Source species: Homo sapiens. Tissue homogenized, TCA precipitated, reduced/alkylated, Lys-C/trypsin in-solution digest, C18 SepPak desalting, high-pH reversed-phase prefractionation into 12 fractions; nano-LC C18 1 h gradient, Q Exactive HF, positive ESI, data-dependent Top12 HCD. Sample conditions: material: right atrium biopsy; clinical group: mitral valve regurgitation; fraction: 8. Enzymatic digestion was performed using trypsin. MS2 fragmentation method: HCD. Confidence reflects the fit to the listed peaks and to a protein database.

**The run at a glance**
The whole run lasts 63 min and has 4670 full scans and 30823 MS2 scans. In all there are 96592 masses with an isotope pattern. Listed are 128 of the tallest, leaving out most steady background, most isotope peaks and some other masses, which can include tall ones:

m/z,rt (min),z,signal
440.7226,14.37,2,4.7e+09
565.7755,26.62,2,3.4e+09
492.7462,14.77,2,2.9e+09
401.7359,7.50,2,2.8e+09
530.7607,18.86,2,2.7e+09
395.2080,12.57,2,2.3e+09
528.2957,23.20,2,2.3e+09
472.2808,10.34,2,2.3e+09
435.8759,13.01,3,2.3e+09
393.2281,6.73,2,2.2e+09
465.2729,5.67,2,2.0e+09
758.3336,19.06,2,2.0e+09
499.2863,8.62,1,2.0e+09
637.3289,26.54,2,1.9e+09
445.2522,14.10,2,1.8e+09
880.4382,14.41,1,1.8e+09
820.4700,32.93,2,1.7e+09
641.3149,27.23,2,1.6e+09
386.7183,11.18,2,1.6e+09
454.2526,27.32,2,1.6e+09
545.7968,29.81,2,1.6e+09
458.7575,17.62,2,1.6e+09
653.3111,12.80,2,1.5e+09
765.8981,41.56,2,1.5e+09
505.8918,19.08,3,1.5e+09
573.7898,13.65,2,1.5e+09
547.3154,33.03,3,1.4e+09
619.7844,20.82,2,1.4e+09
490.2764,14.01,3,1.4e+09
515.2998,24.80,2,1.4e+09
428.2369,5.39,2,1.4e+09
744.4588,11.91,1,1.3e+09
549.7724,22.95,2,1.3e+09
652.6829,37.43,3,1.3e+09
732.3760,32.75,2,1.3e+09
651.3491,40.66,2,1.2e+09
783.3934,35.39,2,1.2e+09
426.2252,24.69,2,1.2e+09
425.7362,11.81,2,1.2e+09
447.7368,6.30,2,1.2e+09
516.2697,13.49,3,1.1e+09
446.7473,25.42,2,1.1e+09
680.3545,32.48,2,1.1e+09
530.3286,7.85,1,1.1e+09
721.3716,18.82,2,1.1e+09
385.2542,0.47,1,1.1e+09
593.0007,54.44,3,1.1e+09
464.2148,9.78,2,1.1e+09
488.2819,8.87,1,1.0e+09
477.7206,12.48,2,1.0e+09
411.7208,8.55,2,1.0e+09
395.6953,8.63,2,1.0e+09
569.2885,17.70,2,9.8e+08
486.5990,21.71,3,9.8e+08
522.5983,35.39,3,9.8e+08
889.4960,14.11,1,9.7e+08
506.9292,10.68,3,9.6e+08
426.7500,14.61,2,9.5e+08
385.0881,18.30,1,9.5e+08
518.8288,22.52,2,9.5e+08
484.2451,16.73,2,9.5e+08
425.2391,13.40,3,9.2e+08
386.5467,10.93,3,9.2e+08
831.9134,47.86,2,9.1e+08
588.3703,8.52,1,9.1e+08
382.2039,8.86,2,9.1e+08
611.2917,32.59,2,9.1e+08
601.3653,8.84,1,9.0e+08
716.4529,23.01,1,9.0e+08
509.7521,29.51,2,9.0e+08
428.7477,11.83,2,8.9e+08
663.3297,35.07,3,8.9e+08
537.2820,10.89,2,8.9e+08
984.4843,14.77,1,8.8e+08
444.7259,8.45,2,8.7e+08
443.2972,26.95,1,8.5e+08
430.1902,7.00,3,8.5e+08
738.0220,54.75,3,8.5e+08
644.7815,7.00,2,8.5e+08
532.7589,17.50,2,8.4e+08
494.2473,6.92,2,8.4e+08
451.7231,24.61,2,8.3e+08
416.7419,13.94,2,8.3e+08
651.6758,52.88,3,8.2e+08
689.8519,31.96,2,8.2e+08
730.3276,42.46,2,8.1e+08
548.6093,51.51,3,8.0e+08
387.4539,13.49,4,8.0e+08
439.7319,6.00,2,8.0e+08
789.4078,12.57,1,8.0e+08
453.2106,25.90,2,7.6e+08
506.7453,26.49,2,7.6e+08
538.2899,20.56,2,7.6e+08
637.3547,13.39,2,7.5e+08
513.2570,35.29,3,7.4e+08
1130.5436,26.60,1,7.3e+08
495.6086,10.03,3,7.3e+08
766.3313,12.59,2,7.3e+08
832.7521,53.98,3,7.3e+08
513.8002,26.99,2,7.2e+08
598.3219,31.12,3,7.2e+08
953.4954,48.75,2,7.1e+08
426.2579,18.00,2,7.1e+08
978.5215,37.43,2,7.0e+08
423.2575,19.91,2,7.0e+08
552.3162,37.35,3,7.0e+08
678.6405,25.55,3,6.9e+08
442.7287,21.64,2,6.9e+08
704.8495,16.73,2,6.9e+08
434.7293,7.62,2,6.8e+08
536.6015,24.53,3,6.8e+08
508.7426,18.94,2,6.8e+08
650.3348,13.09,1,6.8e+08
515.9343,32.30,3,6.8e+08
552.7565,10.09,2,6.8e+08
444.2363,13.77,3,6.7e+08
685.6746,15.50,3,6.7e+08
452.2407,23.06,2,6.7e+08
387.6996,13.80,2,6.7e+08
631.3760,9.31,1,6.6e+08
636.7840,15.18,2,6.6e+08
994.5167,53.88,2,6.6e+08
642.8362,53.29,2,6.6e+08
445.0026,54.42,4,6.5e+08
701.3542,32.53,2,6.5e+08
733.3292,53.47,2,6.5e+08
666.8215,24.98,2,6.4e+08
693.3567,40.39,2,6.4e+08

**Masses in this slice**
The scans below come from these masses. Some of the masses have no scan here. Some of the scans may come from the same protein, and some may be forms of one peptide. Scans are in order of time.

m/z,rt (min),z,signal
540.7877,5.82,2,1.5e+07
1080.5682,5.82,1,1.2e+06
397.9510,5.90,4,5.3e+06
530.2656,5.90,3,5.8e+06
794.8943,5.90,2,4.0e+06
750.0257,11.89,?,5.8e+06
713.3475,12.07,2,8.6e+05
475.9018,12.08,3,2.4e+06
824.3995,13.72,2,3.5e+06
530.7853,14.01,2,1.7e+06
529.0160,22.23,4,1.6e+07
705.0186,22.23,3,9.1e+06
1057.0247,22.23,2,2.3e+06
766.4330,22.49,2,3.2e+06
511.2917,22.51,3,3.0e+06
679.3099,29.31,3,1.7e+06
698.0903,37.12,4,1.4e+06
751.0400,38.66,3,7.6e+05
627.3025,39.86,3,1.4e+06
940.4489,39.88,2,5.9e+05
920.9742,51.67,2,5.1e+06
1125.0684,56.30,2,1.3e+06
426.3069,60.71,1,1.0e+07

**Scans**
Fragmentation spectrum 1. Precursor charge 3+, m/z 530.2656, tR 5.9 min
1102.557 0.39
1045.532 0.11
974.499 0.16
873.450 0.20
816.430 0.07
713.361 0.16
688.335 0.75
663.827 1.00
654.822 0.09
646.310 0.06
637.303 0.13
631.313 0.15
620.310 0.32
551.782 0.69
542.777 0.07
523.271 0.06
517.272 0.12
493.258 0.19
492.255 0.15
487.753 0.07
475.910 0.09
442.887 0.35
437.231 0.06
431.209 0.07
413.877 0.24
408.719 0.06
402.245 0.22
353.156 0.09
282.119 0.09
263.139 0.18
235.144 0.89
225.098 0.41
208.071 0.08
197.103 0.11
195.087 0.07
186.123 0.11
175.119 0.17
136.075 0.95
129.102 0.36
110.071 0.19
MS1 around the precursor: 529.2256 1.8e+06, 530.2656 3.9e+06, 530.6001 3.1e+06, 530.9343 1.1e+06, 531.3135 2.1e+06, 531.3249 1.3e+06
Ion assignments:
* 175.12 = y1
* 402.25 = y3
* 517.27 = y4
* 631.31 = y5
* 688.34 = y6
* 816.43 = y7
* 408.72 = y7++
* 873.45 = y8
* 437.23 = y8++
* 974.50 = y9
* 487.75 = y9++
* 1045.53 = y10
* 523.27 = y10++
* 1102.56 = y11
* 551.78 = y11++
* 620.31 = y12++
* 413.88 = y12+++
* 663.83 = y13++
* 442.89 = y13+++
* 713.36 = y14++
* 475.91 = y14+++
* 263.14 = b2
* 542.78 = y11-H2O++
* 654.82 = y13-H2O++
* 235.14 = a2
* 186.12 = int GK
* 195.09 = int HG
* 197.10 = int SH-CO
* 225.10 = int SH
* 282.12 = int SHG
* 353.16 = int SHGA
* 110.07 = H immonium
* 136.08 = Y immonium
Peptide: YVSHGATGKGNDQVR
Posterior probability: 99%

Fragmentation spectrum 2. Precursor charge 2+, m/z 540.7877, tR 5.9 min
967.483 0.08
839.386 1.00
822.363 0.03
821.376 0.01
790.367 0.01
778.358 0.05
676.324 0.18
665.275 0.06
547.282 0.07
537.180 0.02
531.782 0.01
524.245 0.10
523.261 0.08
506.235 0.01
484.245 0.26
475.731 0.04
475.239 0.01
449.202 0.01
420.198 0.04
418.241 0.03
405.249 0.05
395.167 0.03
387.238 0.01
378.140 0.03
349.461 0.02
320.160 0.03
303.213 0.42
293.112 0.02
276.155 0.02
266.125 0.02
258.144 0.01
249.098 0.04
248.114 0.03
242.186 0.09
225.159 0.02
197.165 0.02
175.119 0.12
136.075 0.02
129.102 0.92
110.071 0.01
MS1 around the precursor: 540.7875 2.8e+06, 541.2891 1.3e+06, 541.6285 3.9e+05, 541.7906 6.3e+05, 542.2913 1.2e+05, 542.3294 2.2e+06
Ion assignments:
* 175.12 = y1
* 303.21 = y2
* 418.24 = y3
* 547.28 = y4
* 676.32 = y5
* 839.39 = y6
* 420.20 = y6++
* 967.48 = y7
* 484.25 = y7++
* 242.19 = b2
* 405.25 = b3
* 778.36 = b6
* 821.38 = y6-H2O
* 822.36 = y6-NH3
* 475.24 = y7-H2O++
* 475.73 = y7-NH3++
* 225.16 = b2-NH3
* 387.24 = b3-H2O
* 531.78 = p-H2O++
* 293.11 = int YE
* 537.18 = int YEED
* 136.08 = Y immonium
Peptide: IKYEEDKR
Posterior probability: 99%

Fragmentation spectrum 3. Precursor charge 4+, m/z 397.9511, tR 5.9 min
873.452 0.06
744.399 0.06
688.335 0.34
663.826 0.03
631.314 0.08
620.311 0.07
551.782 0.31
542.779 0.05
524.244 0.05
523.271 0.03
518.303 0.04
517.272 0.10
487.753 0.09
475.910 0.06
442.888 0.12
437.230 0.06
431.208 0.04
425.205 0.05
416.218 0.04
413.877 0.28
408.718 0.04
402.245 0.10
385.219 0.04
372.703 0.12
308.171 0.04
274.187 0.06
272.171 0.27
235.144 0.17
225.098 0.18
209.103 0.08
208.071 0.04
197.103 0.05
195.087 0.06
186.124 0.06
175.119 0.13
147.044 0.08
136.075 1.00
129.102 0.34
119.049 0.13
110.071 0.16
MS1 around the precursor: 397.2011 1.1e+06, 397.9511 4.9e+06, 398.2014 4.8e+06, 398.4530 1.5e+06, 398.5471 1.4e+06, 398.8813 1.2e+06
The same neutral mass as scan 1, in a different charge state and at about the same time. Shared peaks include scan 1's y9++, y10++, y11++, y12++, y12+++, y13++, y13+++ and y14+++.
Ion assignments:
* 175.12 = y1
* 274.19 = y2
* 402.25 = y3
* 517.27 = y4
* 631.31 = y5
* 688.34 = y6
* 408.72 = y7++
* 873.45 = y8
* 437.23 = y8++
* 487.75 = y9++
* 523.27 = y10++
* 551.78 = y11++
* 620.31 = y12++
* 413.88 = y12+++
* 663.83 = y13++
* 442.89 = y13+++
* 475.91 = y14+++
* 385.22 = y3-NH3
* 542.78 = y11-H2O++
* 235.14 = a2
* 186.12 = int GK
* 195.09 = int HG
* 197.10 = int SH-CO
* 225.10 = int SH
* 110.07 = H immonium
* 136.08 = Y immonium
Peptide: YVSHGATGKGNDQVR
Posterior probability: 99%

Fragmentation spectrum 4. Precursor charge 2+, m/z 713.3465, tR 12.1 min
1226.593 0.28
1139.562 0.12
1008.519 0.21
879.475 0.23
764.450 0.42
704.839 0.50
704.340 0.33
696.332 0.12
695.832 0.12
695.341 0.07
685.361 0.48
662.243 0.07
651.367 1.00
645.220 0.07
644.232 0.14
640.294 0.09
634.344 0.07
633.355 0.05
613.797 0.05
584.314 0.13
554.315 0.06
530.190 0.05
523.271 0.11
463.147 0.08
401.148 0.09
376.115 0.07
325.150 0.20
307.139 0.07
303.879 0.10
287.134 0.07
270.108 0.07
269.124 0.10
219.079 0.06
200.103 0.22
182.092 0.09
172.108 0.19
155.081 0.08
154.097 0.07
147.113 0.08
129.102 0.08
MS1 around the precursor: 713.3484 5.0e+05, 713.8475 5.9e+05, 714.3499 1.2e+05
Ion assignments:
* 147.11 = y1
* 554.32 = y5
* 651.37 = y6
* 764.45 = y7
* 879.48 = y8
* 1008.52 = y9
* 1139.56 = y10
* 1226.59 = y11
* 613.80 = y11++
* 200.10 = b2
* 287.13 = b3
* 662.24 = b6
* 640.29 = b12++
* 129.10 = y1-H2O
* 634.34 = y6-NH3
* 182.09 = b2-H2O
* 269.12 = b3-H2O
* 270.11 = b3-NH3
* 401.15 = b4-NH3
* 530.19 = b5-NH3
* 644.23 = b6-H2O
* 645.22 = b6-NH3
* 172.11 = a2
* 704.34 = p-H2O++
* 704.84 = p-NH3++
* 155.08 = int PG
* 219.08 = int SM
* 376.12 = int MED
* 463.15 = int SMED
Peptide: QASMEDIPGRGHK
Posterior probability: 99%

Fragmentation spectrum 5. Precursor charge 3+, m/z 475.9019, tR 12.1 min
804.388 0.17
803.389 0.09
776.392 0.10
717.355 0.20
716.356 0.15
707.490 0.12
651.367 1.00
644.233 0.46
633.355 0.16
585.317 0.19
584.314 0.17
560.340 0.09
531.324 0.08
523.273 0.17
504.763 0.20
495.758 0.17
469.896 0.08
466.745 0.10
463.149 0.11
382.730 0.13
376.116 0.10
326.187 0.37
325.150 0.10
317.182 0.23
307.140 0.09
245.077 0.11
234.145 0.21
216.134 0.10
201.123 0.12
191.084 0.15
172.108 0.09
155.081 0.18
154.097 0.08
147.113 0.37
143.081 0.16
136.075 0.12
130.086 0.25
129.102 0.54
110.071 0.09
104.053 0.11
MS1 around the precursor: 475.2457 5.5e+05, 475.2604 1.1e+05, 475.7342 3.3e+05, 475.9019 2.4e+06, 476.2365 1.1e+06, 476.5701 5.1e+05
Ion assignments:
* 147.11 = y1
* 651.37 = y6
* 326.19 = y6++
* 382.73 = y7++
* 504.76 = y9++
* 129.10 = y1-H2O
* 130.09 = y1-NH3
* 495.76 = y9-H2O++
* 644.23 = b6-H2O
* 172.11 = a2
* 469.90 = p-H2O+++
* 155.08 = int PG
* 245.08 = int ED
* 376.12 = int MED
* 463.15 = int SMED
* 104.05 = M immonium
* 110.07 = H immonium
Peptide: QASMEDIPGRGHK
Posterior probability: 90%

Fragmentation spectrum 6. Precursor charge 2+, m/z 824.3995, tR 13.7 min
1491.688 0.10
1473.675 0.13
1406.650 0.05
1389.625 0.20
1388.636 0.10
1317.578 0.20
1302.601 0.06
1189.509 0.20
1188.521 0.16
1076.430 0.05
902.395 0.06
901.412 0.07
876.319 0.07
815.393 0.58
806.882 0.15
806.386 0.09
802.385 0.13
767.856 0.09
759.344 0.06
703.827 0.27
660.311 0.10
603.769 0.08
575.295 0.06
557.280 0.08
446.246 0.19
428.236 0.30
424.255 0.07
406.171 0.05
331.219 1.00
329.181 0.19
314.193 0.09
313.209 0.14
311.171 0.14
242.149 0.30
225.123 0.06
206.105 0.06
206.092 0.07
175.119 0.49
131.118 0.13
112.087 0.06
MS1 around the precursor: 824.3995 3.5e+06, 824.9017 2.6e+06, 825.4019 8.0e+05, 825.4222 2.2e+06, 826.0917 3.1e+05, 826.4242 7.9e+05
Ion assignments:
* 175.12 = y1
* 331.22 = y2
* 446.25 = y3
* 603.77 = y10++
* 660.31 = y11++
* 1406.65 = y12
* 703.83 = y12++
* 767.86 = y13++
* 242.15 = b2
* 329.18 = b3
* 1317.58 = b12
* 1473.68 = b13
* 313.21 = y2-H2O
* 314.19 = y2-NH3
* 428.24 = y3-H2O
* 557.28 = y4-H2O
* 901.41 = y7-H2O
* 902.40 = y7-NH3
* 1188.52 = y10-H2O
* 1189.51 = y10-NH3
* 1302.60 = y11-NH3
* 1388.64 = y12-H2O
* 1389.63 = y12-NH3
* 759.34 = y13-NH3++
* 225.12 = b2-NH3
* 311.17 = b3-H2O
* 424.26 = b4-H2O
* 815.39 = p-H2O++
* 112.09 = R-NH3 immonium
Peptide: LQSIGTENTEEN[+0.9840]RR
Posterior probability: 99%

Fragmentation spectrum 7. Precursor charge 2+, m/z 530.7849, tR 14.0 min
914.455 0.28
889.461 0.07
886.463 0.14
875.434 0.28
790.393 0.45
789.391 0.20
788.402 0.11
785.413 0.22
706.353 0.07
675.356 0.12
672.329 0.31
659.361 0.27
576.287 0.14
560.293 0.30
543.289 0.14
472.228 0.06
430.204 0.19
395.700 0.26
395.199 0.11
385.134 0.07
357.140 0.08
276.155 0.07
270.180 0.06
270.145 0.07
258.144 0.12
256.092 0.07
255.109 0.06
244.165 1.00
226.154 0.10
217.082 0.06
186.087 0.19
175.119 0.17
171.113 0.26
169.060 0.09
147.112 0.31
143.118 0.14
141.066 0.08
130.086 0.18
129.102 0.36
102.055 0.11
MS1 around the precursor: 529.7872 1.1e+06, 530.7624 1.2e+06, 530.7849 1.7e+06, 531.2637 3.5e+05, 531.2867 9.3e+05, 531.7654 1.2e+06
Ion assignments:
* 147.11 = y1
* 276.16 = y2
* 543.29 = b5
* 672.33 = b6
* 785.41 = b7
* 914.46 = b8
* 129.10 = y1-H2O
* 130.09 = y1-NH3
* 258.14 = y2-H2O
* 141.07 = b2-H2O
* 886.46 = a8
* 102.06 = E immonium
Peptide: TGRLDELEK
Posterior probability: 95%

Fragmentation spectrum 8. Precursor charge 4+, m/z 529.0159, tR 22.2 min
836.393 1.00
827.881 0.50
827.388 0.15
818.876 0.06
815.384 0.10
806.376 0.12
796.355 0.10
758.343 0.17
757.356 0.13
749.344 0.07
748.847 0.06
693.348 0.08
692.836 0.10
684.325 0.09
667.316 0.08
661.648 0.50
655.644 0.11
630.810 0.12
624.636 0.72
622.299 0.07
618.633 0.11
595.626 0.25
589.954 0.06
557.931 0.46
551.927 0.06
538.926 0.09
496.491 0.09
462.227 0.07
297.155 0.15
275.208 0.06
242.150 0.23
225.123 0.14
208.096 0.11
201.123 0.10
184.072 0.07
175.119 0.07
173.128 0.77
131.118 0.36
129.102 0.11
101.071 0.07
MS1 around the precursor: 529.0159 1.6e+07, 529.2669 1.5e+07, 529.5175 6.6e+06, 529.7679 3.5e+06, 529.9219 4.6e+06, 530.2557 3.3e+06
Against scan 6, this peptide measures about 465.25 Da heavier. Recurring here: that scan's b2 and y1. Shifted by that mass, divided by the ion's charge: that scan's y10++ to 836.39 (y13++ here).
Ion assignments:
* 175.12 = y1
* 692.84 = y10++
* 462.23 = y10+++
* 757.36 = y11++
* 538.93 = y12+++
* 836.39 = y13++
* 557.93 = y13+++
* 595.63 = y14+++
* 624.64 = y15+++
* 667.32 = y16+++
* 242.15 = b2
* 684.33 = y10-NH3++
* 748.85 = y11-NH3++
* 827.39 = y13-H2O++
* 827.88 = y13-NH3++
* 225.12 = b2-NH3
* 173.13 = int SI-CO
* 201.12 = int SI
* 101.07 = Q immonium
* 749.34 = y11-NH3++ isotope
Peptide: LQSIGTENTEENRRFYR
Posterior probability: 99%

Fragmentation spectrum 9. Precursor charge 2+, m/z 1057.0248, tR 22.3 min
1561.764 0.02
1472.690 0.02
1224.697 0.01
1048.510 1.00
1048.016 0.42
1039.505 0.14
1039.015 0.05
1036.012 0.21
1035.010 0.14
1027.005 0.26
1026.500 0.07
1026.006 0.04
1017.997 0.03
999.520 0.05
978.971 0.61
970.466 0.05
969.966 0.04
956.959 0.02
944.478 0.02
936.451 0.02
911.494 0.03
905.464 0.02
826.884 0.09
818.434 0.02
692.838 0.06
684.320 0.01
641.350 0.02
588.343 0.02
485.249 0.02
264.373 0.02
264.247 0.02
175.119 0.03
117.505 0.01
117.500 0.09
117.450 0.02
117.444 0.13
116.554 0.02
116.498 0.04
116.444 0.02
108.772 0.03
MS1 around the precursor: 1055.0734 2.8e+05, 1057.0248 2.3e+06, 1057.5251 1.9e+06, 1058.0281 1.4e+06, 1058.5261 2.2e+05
Against scan 6, the neutral mass is about 465.25 Da heavier. The peaks in common include that scan's y1. Shifted by that mass, divided by the ion's charge: scan 6's y3 to 911.49 (y6 here), y12++ to 936.45 (y15++ here).
Ion assignments:
* 175.12 = y1
* 485.25 = y3
* 641.35 = y4
* 911.49 = y6
* 692.84 = y10++
* 936.45 = y15++
* 1472.69 = b13
* 969.97 = b16++
* 684.32 = y10-NH3++
* 1048.02 = p-H2O++
* 1048.51 = p-NH3++
* 970.47 = b16++ isotope
Peptide: LQSIGTENTEENRRFYR
Posterior probability: 90%

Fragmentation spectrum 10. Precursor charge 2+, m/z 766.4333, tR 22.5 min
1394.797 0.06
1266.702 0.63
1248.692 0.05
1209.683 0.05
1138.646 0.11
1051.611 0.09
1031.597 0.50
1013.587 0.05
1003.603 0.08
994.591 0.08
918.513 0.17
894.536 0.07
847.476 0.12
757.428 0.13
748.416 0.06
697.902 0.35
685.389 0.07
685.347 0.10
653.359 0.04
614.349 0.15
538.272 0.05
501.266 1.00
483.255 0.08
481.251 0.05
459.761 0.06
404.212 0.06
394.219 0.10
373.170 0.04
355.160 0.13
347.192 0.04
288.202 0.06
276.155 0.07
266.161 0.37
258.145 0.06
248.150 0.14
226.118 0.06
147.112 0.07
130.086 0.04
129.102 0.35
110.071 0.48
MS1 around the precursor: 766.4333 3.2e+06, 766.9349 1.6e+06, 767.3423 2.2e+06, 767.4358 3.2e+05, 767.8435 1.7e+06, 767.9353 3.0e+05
Ion assignments:
* 147.11 = y1
* 276.16 = y2
* 347.19 = y3
* 404.21 = y4
* 501.27 = y5
* 614.35 = y6
* 685.39 = y7
* 994.59 = y10
* 1051.61 = y11
* 1138.65 = y12
* 1209.68 = y13
* 1266.70 = y14
* 1394.80 = y15
* 697.90 = y15++
* 266.16 = b2
* 394.22 = b4
* 481.25 = b5
* 538.27 = b6
* 748.42 = b8
* 847.48 = b9
* 918.51 = b10
* 459.76 = b10++
* 1031.60 = b11
* 129.10 = y1-H2O
* 130.09 = y1-NH3
* 258.15 = y2-H2O
* 483.26 = y5-H2O
* 1248.69 = y14-H2O
* 248.15 = b2-H2O
* 1013.59 = b11-H2O
* 1003.60 = a11
* 757.43 = p-H2O++
* 226.12 = int PGA
* 355.16 = int PGAE
* 110.07 = H immonium
Peptide: HKGASGPLVALPGAEK
Posterior probability: 99%

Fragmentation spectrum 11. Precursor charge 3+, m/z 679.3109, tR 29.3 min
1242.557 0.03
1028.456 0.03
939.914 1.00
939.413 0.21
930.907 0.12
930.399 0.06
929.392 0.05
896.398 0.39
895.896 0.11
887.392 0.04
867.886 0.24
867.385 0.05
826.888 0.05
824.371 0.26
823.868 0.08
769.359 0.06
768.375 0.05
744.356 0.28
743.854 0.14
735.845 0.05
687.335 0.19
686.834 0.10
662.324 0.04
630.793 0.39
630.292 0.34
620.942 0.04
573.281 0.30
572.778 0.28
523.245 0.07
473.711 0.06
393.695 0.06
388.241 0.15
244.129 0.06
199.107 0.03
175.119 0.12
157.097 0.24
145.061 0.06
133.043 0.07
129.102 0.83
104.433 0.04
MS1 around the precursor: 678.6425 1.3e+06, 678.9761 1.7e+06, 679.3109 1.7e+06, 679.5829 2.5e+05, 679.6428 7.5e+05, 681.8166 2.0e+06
Ion assignments: no ion series assigned
Peptide: no reliable match

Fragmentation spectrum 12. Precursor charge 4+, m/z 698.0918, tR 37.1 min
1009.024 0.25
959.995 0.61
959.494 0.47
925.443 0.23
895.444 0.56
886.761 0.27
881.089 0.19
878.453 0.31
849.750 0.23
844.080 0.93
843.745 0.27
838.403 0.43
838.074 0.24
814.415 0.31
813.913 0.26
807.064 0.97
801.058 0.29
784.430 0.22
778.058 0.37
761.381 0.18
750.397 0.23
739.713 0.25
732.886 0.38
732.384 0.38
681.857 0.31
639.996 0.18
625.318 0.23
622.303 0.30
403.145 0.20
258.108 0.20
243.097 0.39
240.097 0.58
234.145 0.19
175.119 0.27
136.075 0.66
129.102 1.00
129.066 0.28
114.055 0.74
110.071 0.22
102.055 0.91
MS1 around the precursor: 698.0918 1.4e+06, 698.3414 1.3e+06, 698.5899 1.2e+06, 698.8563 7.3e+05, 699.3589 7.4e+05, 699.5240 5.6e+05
Ion assignments:
* 234.15 = y2
* 622.30 = y5
* 750.40 = y6
* 878.45 = y7
* 625.32 = y10++
* 681.86 = y11++
* 732.38 = y12++
* 813.91 = y13++
* 895.44 = y14++
* 959.49 = y15++
* 640.00 = y15+++
* 1009.02 = y16++
* 739.71 = y18+++
* 778.06 = y19+++
* 849.75 = y21+++
* 114.06 = b1
* 243.10 = b2
* 129.10 = y1-H2O
* 240.10 = int EQ-H2O
* 258.11 = int EQ
* 403.15 = int SDEA
* 102.06 = E immonium
* 110.07 = H immonium
* 136.08 = Y immonium
* 732.89 = y12++ isotope
* 814.42 = y13++ isotope
* 960.00 = y15++ isotope
Peptide: [+42.0106]-AEQSDEAVKYYTLEEIQKHNHSK
Posterior probability: 99%

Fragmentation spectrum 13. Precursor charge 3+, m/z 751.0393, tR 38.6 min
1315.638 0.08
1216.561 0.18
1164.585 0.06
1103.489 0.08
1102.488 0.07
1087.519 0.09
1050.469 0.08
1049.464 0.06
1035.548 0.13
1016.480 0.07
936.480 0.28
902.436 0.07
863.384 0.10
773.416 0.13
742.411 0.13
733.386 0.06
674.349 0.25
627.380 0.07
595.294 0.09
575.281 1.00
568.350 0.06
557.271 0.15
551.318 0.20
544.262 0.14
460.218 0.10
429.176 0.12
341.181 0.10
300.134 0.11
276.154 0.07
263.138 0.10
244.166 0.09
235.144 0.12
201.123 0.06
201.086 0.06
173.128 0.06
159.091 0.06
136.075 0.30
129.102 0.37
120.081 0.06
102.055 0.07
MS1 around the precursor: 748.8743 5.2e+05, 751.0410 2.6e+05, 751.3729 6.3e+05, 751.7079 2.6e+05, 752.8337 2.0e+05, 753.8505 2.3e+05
Ion assignments:
* 276.15 = y2
* 575.28 = y4
* 674.35 = y5
* 773.42 = y6
* 936.48 = y7
* 1035.55 = y8
* 1164.59 = y9
* 627.38 = b6
* 742.41 = b7
* 902.44 = b8
* 1016.48 = b9
* 1087.52 = b10
* 544.26 = b10++
* 1216.56 = b11
* 1315.64 = b12
* 129.10 = y1-H2O
* 460.22 = y3-H2O
* 557.27 = y4-H2O
* 173.13 = int SL-CO
* 201.09 = int AE
* 201.12 = int SL
* 235.14 = int VY-CO
* 263.14 = int VY
* 300.13 = int PW[+15.9949]
* 429.18 = int PW[+15.9949]E
* 102.06 = E immonium
* 136.08 = Y immonium
* 159.09 = W immonium
Peptide: KLGQSLDC[+57.0215]NAEVYVVPW[+15.9949]EK
Posterior probability: 65%
Close rivals: KLGQSLDC[+57.0215]NAEVYVVP[+15.9949]WEK, 10%

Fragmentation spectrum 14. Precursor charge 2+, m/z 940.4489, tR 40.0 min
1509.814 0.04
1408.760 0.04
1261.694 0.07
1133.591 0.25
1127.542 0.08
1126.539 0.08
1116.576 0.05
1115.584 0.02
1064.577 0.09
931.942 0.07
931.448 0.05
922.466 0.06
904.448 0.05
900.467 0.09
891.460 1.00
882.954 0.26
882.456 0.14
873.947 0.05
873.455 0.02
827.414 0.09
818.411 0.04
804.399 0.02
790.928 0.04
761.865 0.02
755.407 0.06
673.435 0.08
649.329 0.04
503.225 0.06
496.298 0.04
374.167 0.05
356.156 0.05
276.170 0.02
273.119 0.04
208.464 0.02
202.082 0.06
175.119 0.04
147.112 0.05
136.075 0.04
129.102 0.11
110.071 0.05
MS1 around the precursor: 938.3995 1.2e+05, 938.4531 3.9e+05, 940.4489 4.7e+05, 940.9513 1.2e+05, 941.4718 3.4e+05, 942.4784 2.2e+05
Ion assignments:
* 147.11 = y1
* 673.44 = y6
* 1064.58 = y9
* 804.40 = y13++
* 202.08 = b2
* 273.12 = b3
* 374.17 = b4
* 649.33 = b6
* 129.10 = y1-H2O
* 1133.59 = y10-H3PO4
* 1261.69 = y11-H3PO4
* 1408.76 = y12-H3PO4
* 1509.81 = y13-H3PO4
* 755.41 = y13-H3PO4++
* 790.93 = y14-H3PO4++
* 356.16 = b4-H2O
* 503.23 = b5-H2O
* 761.87 = b14-H3PO4++
* 818.41 = b15-H3PO4++
* 891.46 = p-H3PO4++
* 931.45 = p-H2O++
* 931.94 = p-NH3++
* 276.17 = int FK
Peptide: NSATFKS[+79.9663]FEDRVGTIK
Posterior probability: 98%

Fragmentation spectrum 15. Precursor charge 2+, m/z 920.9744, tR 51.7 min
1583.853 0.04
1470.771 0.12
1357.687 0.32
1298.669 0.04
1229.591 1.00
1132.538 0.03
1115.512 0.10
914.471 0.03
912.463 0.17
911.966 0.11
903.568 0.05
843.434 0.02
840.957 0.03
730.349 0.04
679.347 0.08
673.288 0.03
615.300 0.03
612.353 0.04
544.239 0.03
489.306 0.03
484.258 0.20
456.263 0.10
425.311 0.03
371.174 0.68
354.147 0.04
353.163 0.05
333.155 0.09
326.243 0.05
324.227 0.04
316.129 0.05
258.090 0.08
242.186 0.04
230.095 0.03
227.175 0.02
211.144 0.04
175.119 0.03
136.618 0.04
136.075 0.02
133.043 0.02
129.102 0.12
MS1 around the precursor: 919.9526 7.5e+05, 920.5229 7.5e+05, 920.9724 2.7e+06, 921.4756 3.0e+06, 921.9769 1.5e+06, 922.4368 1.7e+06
Ion assignments:
* 175.12 = y1
* 730.35 = y6
* 843.43 = y7
* 914.47 = y8
* 1132.54 = y9
* 1229.59 = y10
* 615.30 = y10++
* 1357.69 = y11
* 679.35 = y11++
* 1470.77 = y12
* 1583.85 = y13
* 840.96 = y14++
* 258.09 = b2
* 371.17 = b3
* 484.26 = b4
* 612.35 = b5
* 1115.51 = y9-NH3
* 353.16 = b3-H2O
* 133.04 = a1
* 230.10 = a2
* 456.26 = a4
* 911.97 = p-H2O++
* 912.46 = p-NH3++
* 211.14 = int PL
* 227.18 = int LL
* 242.19 = int LK
* 316.13 = int PW[+31.9898]
* 324.23 = int PLL
* 136.08 = Y immonium
Peptide: C[+57.0215]PLLKPW[+31.9898]ALTFSYGR
Posterior probability: 90%

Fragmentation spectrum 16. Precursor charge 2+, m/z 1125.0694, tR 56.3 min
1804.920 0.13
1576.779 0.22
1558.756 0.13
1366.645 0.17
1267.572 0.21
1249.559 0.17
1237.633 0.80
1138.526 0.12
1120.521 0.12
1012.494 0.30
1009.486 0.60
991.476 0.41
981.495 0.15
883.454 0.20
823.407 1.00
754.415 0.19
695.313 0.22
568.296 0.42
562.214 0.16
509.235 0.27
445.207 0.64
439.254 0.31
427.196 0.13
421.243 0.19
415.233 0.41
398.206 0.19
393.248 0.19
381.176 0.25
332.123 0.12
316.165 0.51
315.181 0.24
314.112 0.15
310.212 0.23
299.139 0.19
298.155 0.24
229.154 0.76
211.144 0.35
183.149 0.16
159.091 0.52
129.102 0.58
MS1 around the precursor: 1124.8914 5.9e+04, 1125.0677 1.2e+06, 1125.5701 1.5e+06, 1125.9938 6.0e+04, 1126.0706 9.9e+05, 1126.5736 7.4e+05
Ion assignments:
* 229.15 = y2
* 415.23 = y3
* 1237.63 = y10
* 1804.92 = y15
* 316.17 = b2
* 445.21 = b3
* 754.42 = b6
* 883.45 = b7
* 1012.49 = b8
* 211.14 = y2-H2O
* 1576.78 = y13-H2O
* 298.16 = b2-H2O
* 427.20 = b3-H2O
* 310.21 = int PLV
* 314.11 = int W[+15.9949]E-H2O
* 315.18 = int WK
* 332.12 = int W[+15.9949]E
* 381.18 = int PPAD
* 439.25 = int EPLV
* 509.24 = int PPADQ
* 568.30 = int PLVEE
* 695.31 = int PPADQW
* 159.09 = W immonium
Peptide: LW[+15.9949]EPLVEEPPADQWKWPI
Posterior probability: 40%

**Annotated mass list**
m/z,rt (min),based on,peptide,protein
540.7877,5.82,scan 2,IKYEEDKR,NEXN
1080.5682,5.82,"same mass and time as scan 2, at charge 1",IKYEEDKR,NEXN
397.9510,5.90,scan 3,YVSHGATGKGNDQVR,ASS1
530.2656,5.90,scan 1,YVSHGATGKGNDQVR,ASS1
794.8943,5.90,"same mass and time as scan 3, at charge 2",YVSHGATGKGNDQVR,ASS1
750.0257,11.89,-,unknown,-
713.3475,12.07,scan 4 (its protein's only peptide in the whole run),QASMEDIPGRGHK,LXN (rests on one peptide)
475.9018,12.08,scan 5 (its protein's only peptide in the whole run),QASMEDIPGRGHK,LXN (rests on one peptide)
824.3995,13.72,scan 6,LQSIGTENTEEN[+0.9840]RR,ALDOA
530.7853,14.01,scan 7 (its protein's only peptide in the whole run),TGRLDELEK,SMAD2 (rests on one peptide)
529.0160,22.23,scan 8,LQSIGTENTEENRRFYR,ALDOA
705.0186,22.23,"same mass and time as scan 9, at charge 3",LQSIGTENTEENRRFYR,ALDOA
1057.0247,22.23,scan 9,LQSIGTENTEENRRFYR,ALDOA
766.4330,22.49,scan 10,HKGASGPLVALPGAEK,SYNPO2
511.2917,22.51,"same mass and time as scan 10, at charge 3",HKGASGPLVALPGAEK,SYNPO2
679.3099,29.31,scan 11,unknown,-
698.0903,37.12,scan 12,[+42.0106]-AEQSDEAVKYYTLEEIQKHNHSK,CYB5A
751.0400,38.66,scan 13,KLGQSLDC[+57.0215]NAEVYVVPW[+15.9949]EK (uncertain),"KNG1, if the peptide is right"
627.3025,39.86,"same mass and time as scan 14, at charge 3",NSATFKS[+79.9663]FEDRVGTIK,TPD52L2
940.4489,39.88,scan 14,NSATFKS[+79.9663]FEDRVGTIK,TPD52L2
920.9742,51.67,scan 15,C[+57.0215]PLLKPW[+31.9898]ALTFSYGR,ALDOA
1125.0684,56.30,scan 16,LW[+15.9949]EPLVEEPPADQWKWPI (only a guess),"NDUFA5, if the peptide is right"
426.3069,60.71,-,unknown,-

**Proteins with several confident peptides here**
- Scans 6, 8, 9 and 15: 3 peptides of Fructose-bisphosphate aldolase A (ALDOA, P04075). These scans cover residues 44-60 and 290-304 of its 364 residues.